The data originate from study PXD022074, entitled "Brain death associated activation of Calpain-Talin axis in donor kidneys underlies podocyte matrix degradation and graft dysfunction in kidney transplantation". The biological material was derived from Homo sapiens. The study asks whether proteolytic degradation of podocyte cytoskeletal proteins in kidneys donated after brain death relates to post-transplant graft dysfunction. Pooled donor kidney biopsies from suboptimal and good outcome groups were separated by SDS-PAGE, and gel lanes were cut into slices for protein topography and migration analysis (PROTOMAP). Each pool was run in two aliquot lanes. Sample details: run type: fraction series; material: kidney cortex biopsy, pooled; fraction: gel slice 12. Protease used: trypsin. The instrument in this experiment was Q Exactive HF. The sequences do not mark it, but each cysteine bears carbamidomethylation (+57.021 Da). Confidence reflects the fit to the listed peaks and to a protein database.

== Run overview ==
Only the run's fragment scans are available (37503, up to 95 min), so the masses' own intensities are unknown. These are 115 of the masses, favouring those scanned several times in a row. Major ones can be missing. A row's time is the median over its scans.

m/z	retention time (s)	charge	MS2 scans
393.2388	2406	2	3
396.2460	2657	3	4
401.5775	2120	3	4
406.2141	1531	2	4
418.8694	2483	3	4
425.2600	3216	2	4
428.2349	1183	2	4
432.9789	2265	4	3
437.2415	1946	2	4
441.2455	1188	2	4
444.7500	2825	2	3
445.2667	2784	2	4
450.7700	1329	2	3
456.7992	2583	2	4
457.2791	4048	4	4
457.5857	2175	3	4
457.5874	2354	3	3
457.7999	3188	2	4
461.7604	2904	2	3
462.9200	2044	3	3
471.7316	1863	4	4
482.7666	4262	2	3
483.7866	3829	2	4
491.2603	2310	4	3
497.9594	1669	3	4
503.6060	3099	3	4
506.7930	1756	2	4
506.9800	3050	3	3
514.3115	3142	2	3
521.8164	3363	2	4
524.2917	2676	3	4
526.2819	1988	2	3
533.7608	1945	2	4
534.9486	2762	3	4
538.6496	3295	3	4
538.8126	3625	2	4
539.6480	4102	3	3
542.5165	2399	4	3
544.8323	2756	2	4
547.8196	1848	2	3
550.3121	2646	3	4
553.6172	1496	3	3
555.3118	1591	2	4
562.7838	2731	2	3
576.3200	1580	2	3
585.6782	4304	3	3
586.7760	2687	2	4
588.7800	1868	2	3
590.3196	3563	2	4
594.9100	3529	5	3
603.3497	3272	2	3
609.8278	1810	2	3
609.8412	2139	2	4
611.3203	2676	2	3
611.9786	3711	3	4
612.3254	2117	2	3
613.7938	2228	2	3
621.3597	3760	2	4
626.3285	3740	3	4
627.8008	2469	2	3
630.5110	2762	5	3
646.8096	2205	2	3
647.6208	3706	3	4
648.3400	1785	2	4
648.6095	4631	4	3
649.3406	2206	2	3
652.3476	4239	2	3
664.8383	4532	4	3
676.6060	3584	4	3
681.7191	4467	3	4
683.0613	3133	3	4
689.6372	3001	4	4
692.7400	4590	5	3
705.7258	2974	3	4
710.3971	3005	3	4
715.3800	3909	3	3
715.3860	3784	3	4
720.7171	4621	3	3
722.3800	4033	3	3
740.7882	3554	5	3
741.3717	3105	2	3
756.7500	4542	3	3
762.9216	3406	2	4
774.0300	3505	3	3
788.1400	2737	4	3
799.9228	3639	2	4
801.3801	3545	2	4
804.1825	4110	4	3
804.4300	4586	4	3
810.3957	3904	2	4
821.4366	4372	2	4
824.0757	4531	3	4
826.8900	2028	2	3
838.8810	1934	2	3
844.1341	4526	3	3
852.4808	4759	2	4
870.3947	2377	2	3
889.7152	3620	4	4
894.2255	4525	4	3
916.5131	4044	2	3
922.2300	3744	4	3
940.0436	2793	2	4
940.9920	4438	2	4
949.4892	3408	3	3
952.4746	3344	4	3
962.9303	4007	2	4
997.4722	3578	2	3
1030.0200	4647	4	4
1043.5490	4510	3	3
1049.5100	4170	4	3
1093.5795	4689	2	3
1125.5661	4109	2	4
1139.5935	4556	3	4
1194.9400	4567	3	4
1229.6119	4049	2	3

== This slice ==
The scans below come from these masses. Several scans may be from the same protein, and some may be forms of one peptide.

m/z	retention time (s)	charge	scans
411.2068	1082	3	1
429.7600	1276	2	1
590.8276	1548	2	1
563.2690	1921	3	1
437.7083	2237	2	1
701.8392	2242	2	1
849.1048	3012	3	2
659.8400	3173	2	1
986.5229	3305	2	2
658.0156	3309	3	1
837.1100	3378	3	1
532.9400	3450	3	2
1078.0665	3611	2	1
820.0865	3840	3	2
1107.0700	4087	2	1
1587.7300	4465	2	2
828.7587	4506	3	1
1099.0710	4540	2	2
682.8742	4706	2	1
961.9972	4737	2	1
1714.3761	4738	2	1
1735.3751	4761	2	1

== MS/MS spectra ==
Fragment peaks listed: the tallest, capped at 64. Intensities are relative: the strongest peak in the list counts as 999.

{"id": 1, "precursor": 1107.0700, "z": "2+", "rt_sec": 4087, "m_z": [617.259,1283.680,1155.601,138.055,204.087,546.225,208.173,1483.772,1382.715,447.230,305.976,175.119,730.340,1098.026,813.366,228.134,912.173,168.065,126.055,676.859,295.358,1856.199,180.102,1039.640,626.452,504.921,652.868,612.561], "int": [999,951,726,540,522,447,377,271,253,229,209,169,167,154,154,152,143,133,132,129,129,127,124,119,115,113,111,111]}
Peaks accounted for: 175.119 = y1, 447.230 = y5, 1155.601 = y12, 1283.680 = y14, 1382.715 = y15, 1483.772 = y16, 546.225 = b4, 617.259 = b5, 730.340 = b6, 813.366 = b7-H2O, 228.134 = internal-LN
Sequence: (ac)-IM(ox)DQAITVGAPVIGLNDSGGAR
Est. probability: 40%
Alternative assignments: none

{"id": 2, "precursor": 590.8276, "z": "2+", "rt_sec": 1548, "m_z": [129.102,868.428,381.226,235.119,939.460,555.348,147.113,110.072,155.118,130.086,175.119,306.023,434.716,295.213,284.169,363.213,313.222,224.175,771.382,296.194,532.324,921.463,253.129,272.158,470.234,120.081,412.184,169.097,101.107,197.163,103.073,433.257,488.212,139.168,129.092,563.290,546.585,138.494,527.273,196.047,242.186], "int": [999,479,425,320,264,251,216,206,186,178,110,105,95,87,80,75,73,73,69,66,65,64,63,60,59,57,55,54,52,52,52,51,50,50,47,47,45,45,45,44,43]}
Peaks accounted for: 147.113 = y1, 284.169 = y2, 381.226 = y3, 771.382 = y6, 868.428 = y7, 434.716 = y7++, 939.460 = y8, 470.234 = y8++, 242.186 = b2, 313.222 = b3, 129.102 = y1-H2O, 130.086 = y1-NH3, 363.213 = y3-H2O, 921.463 = y8-H2O, 224.175 = b2-H2O, 295.213 = b3-H2O, 296.194 = b3-NH3, 101.107 = a1, 169.097 = internal-AP, 235.119 = internal-PH, 412.184 = internal-APNE, 488.212 = internal-PNEF, 110.072 = immonium H, 120.081 = immonium F
Sequence: KLAPNEFPHK
Est. probability: 99%
Alternative assignments: none

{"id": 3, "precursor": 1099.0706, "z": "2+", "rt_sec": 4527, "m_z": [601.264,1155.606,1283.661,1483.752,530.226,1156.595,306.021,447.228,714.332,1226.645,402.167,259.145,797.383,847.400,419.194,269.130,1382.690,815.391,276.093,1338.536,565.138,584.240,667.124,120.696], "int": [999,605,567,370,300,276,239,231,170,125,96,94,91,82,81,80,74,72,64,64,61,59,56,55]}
Peaks accounted for: 447.228 = y5, 1155.606 = y12, 1226.645 = y13, 1283.661 = y14, 402.167 = b3, 530.226 = b4, 601.264 = b5, 815.391 = b7, 269.130 = b2-H2O, 584.240 = b5-NH3, 797.383 = b7-H2O, 259.145 = a2
Sequence: (+26)-IM(ox)DQAITVGAPVIGLNDSGGAR
Est. probability: 40%
Alternative assignments: none

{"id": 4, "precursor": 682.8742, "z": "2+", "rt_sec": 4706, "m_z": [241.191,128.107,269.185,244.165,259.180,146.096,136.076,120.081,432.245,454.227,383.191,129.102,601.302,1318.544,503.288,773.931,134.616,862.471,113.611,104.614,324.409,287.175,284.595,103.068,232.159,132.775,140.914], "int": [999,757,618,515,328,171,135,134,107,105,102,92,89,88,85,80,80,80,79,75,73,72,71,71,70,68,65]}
Peaks accounted for: 244.165 = y2, 862.471 = y8, 269.185 = b2, 432.245 = b3, 503.288 = b4, 129.102 = y1-H2O, 128.107 = a1, 241.191 = a2, 120.081 = immonium F, 136.076 = immonium Y
Sequence: (ac)-LLYAFAEATVPK
Est. probability: 35%
Alternative assignments: none

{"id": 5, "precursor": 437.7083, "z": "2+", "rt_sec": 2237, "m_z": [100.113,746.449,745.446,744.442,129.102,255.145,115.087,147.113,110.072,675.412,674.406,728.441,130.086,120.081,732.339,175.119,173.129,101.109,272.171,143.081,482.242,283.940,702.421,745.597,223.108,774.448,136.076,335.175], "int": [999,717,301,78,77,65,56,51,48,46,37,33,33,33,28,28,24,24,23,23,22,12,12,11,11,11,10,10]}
Peaks accounted for: 147.113 = y1, 335.175 = y3, 482.242 = y4, 732.339 = y6, 143.081 = b2, 129.102 = y1-H2O, 130.086 = y1-NH3, 115.087 = a2, 120.081 = immonium F, 136.076 = immonium Y
Sequence: AASYFGMK
Est. probability: 90%
Alternative assignments: none

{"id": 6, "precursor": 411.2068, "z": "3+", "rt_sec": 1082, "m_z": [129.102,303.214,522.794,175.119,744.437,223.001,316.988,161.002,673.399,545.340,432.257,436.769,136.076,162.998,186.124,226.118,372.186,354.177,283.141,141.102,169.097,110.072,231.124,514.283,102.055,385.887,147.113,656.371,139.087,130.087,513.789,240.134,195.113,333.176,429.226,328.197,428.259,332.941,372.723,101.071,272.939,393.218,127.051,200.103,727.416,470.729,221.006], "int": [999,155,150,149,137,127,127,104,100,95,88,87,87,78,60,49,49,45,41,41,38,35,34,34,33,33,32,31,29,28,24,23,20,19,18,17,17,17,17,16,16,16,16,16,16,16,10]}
Peaks accounted for: 147.113 = y1, 333.176 = y3, 470.729 = y8++, 429.226 = b3, 129.102 = y1-H2O, 130.087 = y1-NH3, 101.071 = immonium Q, 102.055 = immonium E, 110.072 = immonium H, 136.076 = immonium Y
Sequence: YKHVEQNGEK
Est. probability: 90%
Alternative assignments: none

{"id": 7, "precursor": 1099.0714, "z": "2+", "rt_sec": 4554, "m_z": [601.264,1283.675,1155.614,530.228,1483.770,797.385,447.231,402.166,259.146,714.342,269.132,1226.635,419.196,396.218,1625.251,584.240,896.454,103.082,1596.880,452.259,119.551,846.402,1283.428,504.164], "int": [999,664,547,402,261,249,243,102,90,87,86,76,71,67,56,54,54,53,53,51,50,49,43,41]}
Peaks accounted for: 447.231 = y5, 846.402 = y9, 1155.614 = y12, 1226.635 = y13, 1283.675 = y14, 1483.770 = y16, 1596.880 = y17, 402.166 = b3, 530.228 = b4, 601.264 = b5, 714.342 = b6, 269.132 = b2-H2O, 584.240 = b5-NH3, 797.385 = b7-H2O, 896.454 = b8-H2O, 259.146 = a2
Sequence: (+26)-IM(ox)DQAITVGAPVIGLNDSGGAR
Est. probability: 40%
Alternative assignments: none

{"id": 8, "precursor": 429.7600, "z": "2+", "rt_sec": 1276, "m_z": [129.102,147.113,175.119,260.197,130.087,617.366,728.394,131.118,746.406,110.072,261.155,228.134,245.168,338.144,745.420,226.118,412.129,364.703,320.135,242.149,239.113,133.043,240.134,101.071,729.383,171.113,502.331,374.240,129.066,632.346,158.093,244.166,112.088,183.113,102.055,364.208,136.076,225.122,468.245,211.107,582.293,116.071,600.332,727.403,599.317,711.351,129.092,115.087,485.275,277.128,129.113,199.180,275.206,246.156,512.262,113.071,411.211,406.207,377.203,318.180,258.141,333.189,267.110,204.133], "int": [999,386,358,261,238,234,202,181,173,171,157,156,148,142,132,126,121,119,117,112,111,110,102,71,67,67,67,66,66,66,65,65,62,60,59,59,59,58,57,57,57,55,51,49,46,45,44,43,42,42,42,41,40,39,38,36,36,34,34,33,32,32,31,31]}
Peaks accounted for: 147.113 = y1, 261.155 = y2, 374.240 = y3, 502.331 = y4, 617.366 = y5, 745.420 = y6, 242.149 = b2, 485.275 = b4, 129.102 = y1-H2O, 130.087 = y1-NH3, 600.332 = y5-NH3, 727.403 = y6-H2O, 728.394 = y6-NH3, 364.208 = y6-H2O++, 364.703 = y6-NH3++, 225.122 = b2-NH3, 468.245 = b4-NH3, 101.071 = immonium Q
Sequence: IQDKLNK
Est. probability: 85%
Alternative assignments: none

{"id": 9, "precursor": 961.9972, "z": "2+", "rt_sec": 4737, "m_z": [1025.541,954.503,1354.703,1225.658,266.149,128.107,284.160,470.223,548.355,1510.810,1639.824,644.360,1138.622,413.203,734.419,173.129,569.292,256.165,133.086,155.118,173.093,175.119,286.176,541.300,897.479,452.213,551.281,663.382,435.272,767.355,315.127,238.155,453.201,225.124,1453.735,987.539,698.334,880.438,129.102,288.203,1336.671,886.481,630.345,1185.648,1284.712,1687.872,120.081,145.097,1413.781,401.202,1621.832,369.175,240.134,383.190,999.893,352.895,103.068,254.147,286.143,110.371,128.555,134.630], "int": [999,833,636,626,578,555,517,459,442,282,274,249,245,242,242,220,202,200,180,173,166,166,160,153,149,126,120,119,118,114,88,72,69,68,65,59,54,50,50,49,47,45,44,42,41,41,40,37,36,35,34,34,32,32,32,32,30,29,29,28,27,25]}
Peaks accounted for: 175.119 = y1, 288.203 = y2, 435.272 = y3, 548.355 = y4, 663.382 = y5, 734.419 = y6, 897.479 = y7, 954.503 = y8, 1025.541 = y9, 1138.622 = y10, 1225.658 = y11, 1354.703 = y12, 1639.824 = y15, 284.160 = b2, 413.203 = b3, 470.223 = b4, 569.292 = b5, 698.334 = b6, 1621.832 = y15-H2O, 266.149 = b2-H2O, 452.213 = b4-H2O, 453.201 = b4-NH3, 551.281 = b5-H2O, 767.355 = b7-H2O, 880.438 = b8-H2O, 128.107 = a1, 256.165 = a2, 541.300 = a5, 315.127 = internal-QEG, 401.202 = internal-ESLA, 120.081 = immonium F
Sequence: (ac)-IQEGVESLAGYADIFLR
Est. probability: 75%
Alternative assignments: none

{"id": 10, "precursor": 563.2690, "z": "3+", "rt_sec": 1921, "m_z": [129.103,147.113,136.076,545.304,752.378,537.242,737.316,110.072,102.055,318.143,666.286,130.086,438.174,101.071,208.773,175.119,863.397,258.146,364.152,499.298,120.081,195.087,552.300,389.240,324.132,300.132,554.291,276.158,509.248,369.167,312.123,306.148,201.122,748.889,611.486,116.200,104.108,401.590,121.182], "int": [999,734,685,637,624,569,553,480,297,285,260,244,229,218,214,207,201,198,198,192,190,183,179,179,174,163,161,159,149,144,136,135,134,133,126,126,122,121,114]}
Peaks accounted for: 147.113 = y1, 276.158 = y2, 389.240 = y3, 552.300 = y4, 752.378 = y6, 195.087 = b2, 324.132 = b3, 438.174 = b4, 537.242 = b5, 666.286 = b6, 737.316 = b7, 369.167 = b7++, 129.103 = y1-H2O, 130.086 = y1-NH3, 258.146 = y2-H2O, 509.248 = a5, 364.152 = internal-AEY, 101.071 = immonium Q, 102.055 = immonium E, 110.072 = immonium H, 136.076 = immonium Y
Sequence: GHENVEAAQAEYIEK
Est. probability: 99%
Alternative assignments: none

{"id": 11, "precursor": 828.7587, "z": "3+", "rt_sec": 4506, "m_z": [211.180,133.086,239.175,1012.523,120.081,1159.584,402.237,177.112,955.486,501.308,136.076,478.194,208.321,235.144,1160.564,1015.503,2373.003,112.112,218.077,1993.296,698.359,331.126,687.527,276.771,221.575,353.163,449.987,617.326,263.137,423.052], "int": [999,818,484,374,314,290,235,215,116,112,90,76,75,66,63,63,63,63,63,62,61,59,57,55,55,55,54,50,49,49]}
Peaks accounted for: 698.359 = y7, 955.486 = y10, 1012.523 = y11, 1159.584 = y12, 239.175 = b2, 402.237 = b3, 501.308 = b4, 1160.564 = b22-H2O++, 112.112 = a1, 211.180 = a2, 235.144 = internal-VY-CO, 263.137 = internal-VY, 331.126 = internal-SQD, 478.194 = internal-FSQD, 120.081 = immonium F, 136.076 = immonium Y
Sequence: (+26)-LVYVFSQDFTVFGGSLSGAHAQK
Est. probability: 40%
Alternative assignments: none

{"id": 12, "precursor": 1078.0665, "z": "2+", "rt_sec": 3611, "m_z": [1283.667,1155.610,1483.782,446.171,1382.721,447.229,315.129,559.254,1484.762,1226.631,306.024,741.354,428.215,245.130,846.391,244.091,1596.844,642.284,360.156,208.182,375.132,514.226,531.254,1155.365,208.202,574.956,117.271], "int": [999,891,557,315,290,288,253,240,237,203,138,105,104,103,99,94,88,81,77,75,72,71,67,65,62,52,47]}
Peaks accounted for: 447.229 = y5, 846.391 = y9, 1155.610 = y12, 1226.631 = y13, 1283.667 = y14, 1382.721 = y15, 1483.782 = y16, 1596.844 = y17, 245.130 = b2, 360.156 = b3, 559.254 = b5, 531.254 = a5, 244.091 = internal-DQ, 315.129 = internal-DQA, 375.132 = internal-MDQ, 446.171 = internal-MDQA
Sequence: IMDQAITVGAPVIGLNDSGGAR
Est. probability: 90%
Alternative assignments: none

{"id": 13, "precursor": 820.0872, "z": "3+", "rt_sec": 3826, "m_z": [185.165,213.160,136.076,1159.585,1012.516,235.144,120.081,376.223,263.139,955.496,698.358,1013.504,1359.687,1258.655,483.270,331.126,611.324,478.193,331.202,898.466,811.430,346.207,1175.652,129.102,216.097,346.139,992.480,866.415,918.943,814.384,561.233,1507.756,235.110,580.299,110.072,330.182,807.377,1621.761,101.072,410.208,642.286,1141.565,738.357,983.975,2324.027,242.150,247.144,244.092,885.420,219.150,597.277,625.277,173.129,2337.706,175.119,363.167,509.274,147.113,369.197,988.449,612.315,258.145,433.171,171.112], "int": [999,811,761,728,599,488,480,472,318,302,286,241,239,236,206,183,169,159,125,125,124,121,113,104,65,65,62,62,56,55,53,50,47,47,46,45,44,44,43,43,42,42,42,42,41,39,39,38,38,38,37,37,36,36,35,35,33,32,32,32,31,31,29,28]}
Peaks accounted for: 147.113 = y1, 346.207 = y3, 483.270 = y4, 611.324 = y6, 698.358 = y7, 811.430 = y8, 898.466 = y9, 955.496 = y10, 1012.516 = y11, 1159.585 = y12, 580.299 = y12++, 1258.655 = y13, 1359.687 = y14, 918.943 = y18++, 992.480 = y19++, 213.160 = b2, 376.223 = b3, 129.102 = y1-H2O, 258.145 = y2-NH3, 1141.565 = y12-H2O, 866.415 = y17-H2O++, 983.975 = y19-NH3++, 185.165 = a2, 216.097 = internal-SQ, 219.150 = internal-VF-CO, 235.110 = internal-FS, 235.144 = internal-VY-CO, 244.092 = internal-QD, 247.144 = internal-VF, 263.139 = internal-VY, 331.126 = internal-SQD, 363.167 = internal-FSQ, 410.208 = internal-YVF, 478.193 = internal-FSQD, 509.274 = internal-VYVF, 101.072 = immonium Q, 110.072 = immonium H, 120.081 = immonium F, 136.076 = immonium Y
Sequence: LVYVFSQDFTVFGGSLSGAHAQK
Est. probability: 99%
Alternative assignments: none

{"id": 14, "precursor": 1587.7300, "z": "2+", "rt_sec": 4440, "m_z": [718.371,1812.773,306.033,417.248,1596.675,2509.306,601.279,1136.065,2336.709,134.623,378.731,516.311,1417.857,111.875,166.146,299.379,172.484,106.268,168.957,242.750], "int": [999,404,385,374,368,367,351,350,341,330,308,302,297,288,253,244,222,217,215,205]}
Peaks accounted for: 417.248 = y3, 516.311 = y4, 718.371 = y6, 1812.773 = y16, 601.279 = b6
Sequence: VIGESDIMQEFLSESDENYNGVSDVELR
Est. probability: 60%
Alternative assignments: none

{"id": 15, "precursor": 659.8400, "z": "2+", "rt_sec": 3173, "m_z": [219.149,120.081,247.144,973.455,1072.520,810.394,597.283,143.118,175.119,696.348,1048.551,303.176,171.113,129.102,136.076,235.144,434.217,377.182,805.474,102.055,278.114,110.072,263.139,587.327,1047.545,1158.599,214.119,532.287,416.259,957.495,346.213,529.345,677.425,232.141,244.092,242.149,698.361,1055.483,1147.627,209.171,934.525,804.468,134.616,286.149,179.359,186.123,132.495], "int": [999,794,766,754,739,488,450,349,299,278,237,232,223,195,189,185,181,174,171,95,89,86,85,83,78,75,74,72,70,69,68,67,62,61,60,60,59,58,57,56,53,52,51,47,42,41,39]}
Peaks accounted for: 175.119 = y1, 232.141 = y2, 303.176 = y3, 434.217 = y4, 597.283 = y5, 696.348 = y6, 810.394 = y7, 973.455 = y8, 1072.520 = y9, 247.144 = b2, 346.213 = b3, 286.149 = y3-NH3, 1055.483 = y9-NH3, 219.149 = a2, 186.123 = internal-NV-CO, 214.119 = internal-NV, 235.144 = internal-VY-CO, 263.139 = internal-VY, 278.114 = internal-YN, 377.182 = internal-VYN, 120.081 = immonium F, 136.076 = immonium Y
Sequence: FVVYNVYMAGR
Est. probability: 90%
Alternative assignments: none

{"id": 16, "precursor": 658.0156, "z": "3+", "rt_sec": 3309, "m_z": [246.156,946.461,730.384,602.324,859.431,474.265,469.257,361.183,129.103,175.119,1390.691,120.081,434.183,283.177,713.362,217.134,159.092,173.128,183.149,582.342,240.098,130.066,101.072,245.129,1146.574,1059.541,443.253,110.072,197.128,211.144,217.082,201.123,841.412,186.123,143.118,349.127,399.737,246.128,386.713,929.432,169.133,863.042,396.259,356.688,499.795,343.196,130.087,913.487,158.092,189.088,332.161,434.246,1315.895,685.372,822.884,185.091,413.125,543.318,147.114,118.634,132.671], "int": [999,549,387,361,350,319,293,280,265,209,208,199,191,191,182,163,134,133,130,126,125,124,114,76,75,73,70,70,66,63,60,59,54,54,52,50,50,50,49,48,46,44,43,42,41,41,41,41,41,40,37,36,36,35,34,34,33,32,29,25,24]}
Peaks accounted for: 175.119 = y1, 246.156 = y2, 361.183 = y3, 474.265 = y4, 602.324 = y5, 730.384 = y6, 859.431 = y7, 946.461 = y8, 1059.541 = y9, 1146.574 = y10, 1390.691 = y12, 211.144 = b2, 396.259 = b4, 582.342 = b5, 913.487 = b8, 158.092 = y1-NH3, 713.362 = y6-NH3, 356.688 = y6-H2O++, 841.412 = y7-H2O, 929.432 = y8-NH3, 183.149 = a2, 173.128 = internal-SL-CO, 186.123 = internal-GK, 189.088 = internal-SE-CO, 201.123 = internal-SL, 217.082 = internal-SE, 217.134 = internal-PF-CO, 245.129 = internal-PF, 283.177 = internal-PGK, 332.161 = internal-PFS, 469.257 = internal-PGKW, 101.072 = immonium Q, 120.081 = immonium F, 159.092 = immonium W
Sequence: LPGKWPFSLSEQQLDAR
Est. probability: 99%
Alternative assignments: none

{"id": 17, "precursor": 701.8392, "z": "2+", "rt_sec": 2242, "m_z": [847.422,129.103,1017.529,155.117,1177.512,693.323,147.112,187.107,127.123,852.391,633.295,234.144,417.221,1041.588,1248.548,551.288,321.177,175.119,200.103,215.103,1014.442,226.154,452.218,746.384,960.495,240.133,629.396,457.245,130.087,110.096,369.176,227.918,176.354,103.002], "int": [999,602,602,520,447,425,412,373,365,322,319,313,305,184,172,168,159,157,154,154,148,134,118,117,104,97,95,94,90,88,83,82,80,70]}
Peaks accounted for: 147.112 = y1, 234.144 = y2, 321.177 = y3, 452.218 = y4, 551.288 = y5, 1014.442 = y10, 1177.512 = y11, 1248.548 = y12, 155.117 = b1, 226.154 = b2, 852.391 = b8, 129.103 = y1-H2O, 130.087 = y1-NH3, 127.123 = a1, 693.323 = parent-NH3++, 187.107 = internal-DV-CO, 215.103 = internal-DV
Sequence: (+26)-KAYGGAYDVMSSK
Est. probability: 90%
Alternative assignments: none

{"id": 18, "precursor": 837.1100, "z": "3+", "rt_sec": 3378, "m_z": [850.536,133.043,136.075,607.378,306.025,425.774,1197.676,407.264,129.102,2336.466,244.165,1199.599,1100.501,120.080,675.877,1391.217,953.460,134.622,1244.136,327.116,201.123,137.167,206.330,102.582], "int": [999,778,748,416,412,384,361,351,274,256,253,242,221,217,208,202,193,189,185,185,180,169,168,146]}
Peaks accounted for: 244.165 = y2, 850.536 = y8, 425.774 = y8++, 1197.676 = y11, 201.123 = b2, 129.102 = y1-H2O, 407.264 = internal-PPIV, 607.378 = internal-PPIVTV, 120.080 = immonium F, 133.043 = immonium C(cam), 136.075 = immonium Y
Sequence: LSYVNKEFAVCPSYPPIVTVPK at M+1
Est. probability: 40%
Alternative assignments: LSYVN(deam)KEFAVCPSYPPIVTVPK - 20%

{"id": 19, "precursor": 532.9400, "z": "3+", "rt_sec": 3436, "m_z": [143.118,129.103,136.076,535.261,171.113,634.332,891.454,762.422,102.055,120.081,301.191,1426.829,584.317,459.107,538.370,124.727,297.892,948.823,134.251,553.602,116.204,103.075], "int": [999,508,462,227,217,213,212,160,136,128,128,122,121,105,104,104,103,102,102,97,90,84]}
Peaks accounted for: 535.261 = y4, 634.332 = y5, 762.422 = y6, 891.454 = y7, 584.317 = y9++, 171.113 = b2, 143.118 = a2, 102.055 = immonium E, 136.076 = immonium Y
Sequence: GLEEYLEKVCSIR at M+1
Est. probability: 99%
Alternative assignments: none

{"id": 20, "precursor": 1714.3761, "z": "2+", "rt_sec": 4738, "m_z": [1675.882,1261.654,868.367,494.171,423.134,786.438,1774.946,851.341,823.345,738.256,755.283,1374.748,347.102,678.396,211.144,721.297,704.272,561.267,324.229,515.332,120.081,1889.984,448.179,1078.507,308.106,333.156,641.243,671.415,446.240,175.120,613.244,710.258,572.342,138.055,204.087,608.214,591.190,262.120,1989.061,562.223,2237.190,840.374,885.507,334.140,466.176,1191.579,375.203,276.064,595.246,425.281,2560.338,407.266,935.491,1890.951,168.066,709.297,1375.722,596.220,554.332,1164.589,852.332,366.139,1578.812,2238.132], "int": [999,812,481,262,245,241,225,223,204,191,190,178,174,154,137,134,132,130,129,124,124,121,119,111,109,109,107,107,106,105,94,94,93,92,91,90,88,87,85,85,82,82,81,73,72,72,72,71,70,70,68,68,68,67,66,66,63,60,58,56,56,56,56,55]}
Peaks accounted for: 175.120 = y1, 515.332 = y5, 678.396 = y6, 935.491 = y8, 1164.589 = y11, 1261.654 = y12, 1374.748 = y13, 1578.812 = y15, 1675.882 = y16, 1774.946 = y17, 1889.984 = y18, 1989.061 = y19, 2237.190 = y21, 308.106 = b2, 423.134 = b3, 494.171 = b4, 641.243 = b5, 755.283 = b6, 868.367 = b7, 1078.507 = b9, 1191.579 = b10, 738.256 = b6-NH3, 851.341 = b7-NH3, 466.176 = a4, 613.244 = a5, 840.374 = a7, 211.144 = internal-IP, 262.120 = internal-FN, 276.064 = internal-CD, 324.229 = internal-IPL, 333.156 = internal-AFN, 334.140 = internal-DAF, 347.102 = internal-CDA, 375.203 = internal-FNI, 446.240 = internal-AFNI, 572.342 = internal-PLITF, 671.415 = internal-PLITFV, 120.081 = immonium F
Sequence: FCDAFNIPLITFVDVPGFLPGTAQEYGGIIR
Est. probability: 99%
Alternative assignments: none

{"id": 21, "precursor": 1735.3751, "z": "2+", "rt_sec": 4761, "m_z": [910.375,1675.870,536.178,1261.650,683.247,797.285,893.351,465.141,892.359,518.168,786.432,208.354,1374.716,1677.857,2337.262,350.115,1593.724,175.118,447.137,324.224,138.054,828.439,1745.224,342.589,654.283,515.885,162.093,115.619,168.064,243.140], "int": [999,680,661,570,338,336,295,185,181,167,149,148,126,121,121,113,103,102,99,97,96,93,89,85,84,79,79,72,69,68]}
Peaks accounted for: 175.118 = y1, 1261.650 = y12, 1374.716 = y13, 1675.870 = y16, 350.115 = b2, 465.141 = b3, 536.178 = b4, 683.247 = b5, 797.285 = b6, 910.375 = b7, 447.137 = b3-H2O, 518.168 = b4-H2O, 892.359 = b7-H2O, 893.351 = b7-NH3, 162.093 = a1, 324.224 = internal-IPL
Sequence: (ac)-FCDAFNIPLITFVDVPGFLPGTAQEYGGIIR
Est. probability: 40%
Alternative assignments: none

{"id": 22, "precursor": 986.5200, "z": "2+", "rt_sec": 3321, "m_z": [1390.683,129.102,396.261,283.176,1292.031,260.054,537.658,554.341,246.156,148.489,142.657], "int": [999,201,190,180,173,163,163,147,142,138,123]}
Same neutral mass as scan 16, in a different charge state and at about the same time. Recurring here: scan 16's b4, y2 and y12.
Peaks accounted for: 246.156 = y2, 1390.683 = y12, 396.261 = b4, 283.176 = internal-PGK
Sequence: LPGKWPFSLSEQQLDAR
Est. probability: 60%
Alternative assignments: none

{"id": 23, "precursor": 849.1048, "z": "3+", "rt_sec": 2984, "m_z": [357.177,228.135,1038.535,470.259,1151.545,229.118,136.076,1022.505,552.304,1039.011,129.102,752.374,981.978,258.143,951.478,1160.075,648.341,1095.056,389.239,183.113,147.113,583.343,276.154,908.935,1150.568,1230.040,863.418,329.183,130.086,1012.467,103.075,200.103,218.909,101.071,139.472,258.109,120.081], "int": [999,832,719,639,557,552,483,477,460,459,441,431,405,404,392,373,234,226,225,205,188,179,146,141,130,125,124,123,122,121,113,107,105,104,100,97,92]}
Against scan 10, the neutral mass is about 857.51 Da heavier. Shared peaks include that scan's y1, y2, y3, y4 and y6.
Peaks accounted for: 147.113 = y1, 276.154 = y2, 389.239 = y3, 552.304 = y4, 752.374 = y6, 951.478 = y8, 1022.505 = y9, 1151.545 = y10, 981.978 = y17++, 1038.535 = y18++, 1095.056 = y19++, 228.135 = b3, 357.177 = b4, 470.259 = b5, 583.343 = b6, 648.341 = b12++, 129.102 = y1-H2O, 130.086 = y1-NH3, 258.143 = y2-H2O, 863.418 = y7-NH3, 1150.568 = y20-H2O++, 101.071 = a2, 329.183 = a4, 200.103 = internal-AQ, 229.118 = internal-VE, 120.081 = immonium F, 136.076 = immonium Y
Sequence: GAVEIIFKGHENVEAAQAEYIEK
Est. probability: 99%
Alternative assignments: none

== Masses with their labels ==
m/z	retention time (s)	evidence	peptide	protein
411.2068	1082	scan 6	YKHVEQNGEK	SNX27
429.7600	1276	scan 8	IQDKLNK	SGPL1 (or a close relative)
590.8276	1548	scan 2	KLAPNEFPHK	SNX27
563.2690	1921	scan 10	GHENVEAAQAEYIEK	PCCB
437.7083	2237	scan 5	AASYFGMK	SGPL1
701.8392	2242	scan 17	(+26)-KAYGGAYDVMSSK	PCCB
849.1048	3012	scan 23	GAVEIIFKGHENVEAAQAEYIEK	PCCB
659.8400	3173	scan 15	FVVYNVYMAGR	SNX27
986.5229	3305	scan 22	LPGKWPFSLSEQQLDAR (uncertain)	SNX27, if the peptide is right
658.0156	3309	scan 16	LPGKWPFSLSEQQLDAR	SNX27
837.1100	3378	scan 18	LSYVNKEFAVCPSYPPIVTVPK at M+1 (only a guess)	MTMR9, if the peptide is right
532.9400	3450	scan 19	GLEEYLEKVCSIR at M+1	SNX27
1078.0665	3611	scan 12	IMDQAITVGAPVIGLNDSGGAR	PCCB
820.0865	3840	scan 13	LVYVFSQDFTVFGGSLSGAHAQK	PCCB
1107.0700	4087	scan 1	(ac)-IM(ox)DQAITVGAPVIGLNDSGGAR (only a guess)	PCCB, if the peptide is right
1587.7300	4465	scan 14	VIGESDIMQEFLSESDENYNGVSDVELR (uncertain)	SNX27, if the peptide is right
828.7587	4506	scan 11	(+26)-LVYVFSQDFTVFGGSLSGAHAQK (only a guess)	PCCB, if the peptide is right
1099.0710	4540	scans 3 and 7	(+26)-IM(ox)DQAITVGAPVIGLNDSGGAR (only a guess)	PCCB, if the peptide is right
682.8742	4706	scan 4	(ac)-LLYAFAEATVPK (only a guess)	PCCB, if the peptide is right
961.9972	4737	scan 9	(ac)-IQEGVESLAGYADIFLR (uncertain)	PCCB, if the peptide is right
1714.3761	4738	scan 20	FCDAFNIPLITFVDVPGFLPGTAQEYGGIIR	PCCB
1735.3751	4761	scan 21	(ac)-FCDAFNIPLITFVDVPGFLPGTAQEYGGIIR (only a guess)	PCCB, if the peptide is right

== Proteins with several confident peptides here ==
- Scans 2, 6, 15, 16 and 19: 5 peptides of Sorting nexin-27 (SNX27, Q96L92). These scans cover residues 170-190, 219-235, 238-250 and 331-340 of its 541 residues. Scans 14 and 22 may belong here too.
- Scans 5 and 8: 2 peptides of Sphingosine-1-phosphate lyase 1 (SGPL1, O95470). These scans cover residues 88-94 and 248-255 of its 568 residues. 1 of the peptides could also come from a close relative.
- Scans 10, 12, 13, 17, 20 and 23: 6 peptides of Propionyl-CoA carboxylase beta chain, mitochondrial (PCCB, P05166). These scans cover residues 118-140, 144-165, 380-410, 433-445 and 467-489 of its 539 residues. Scans 1, 3, 4, 7, 9, 11 and 21 may belong here too.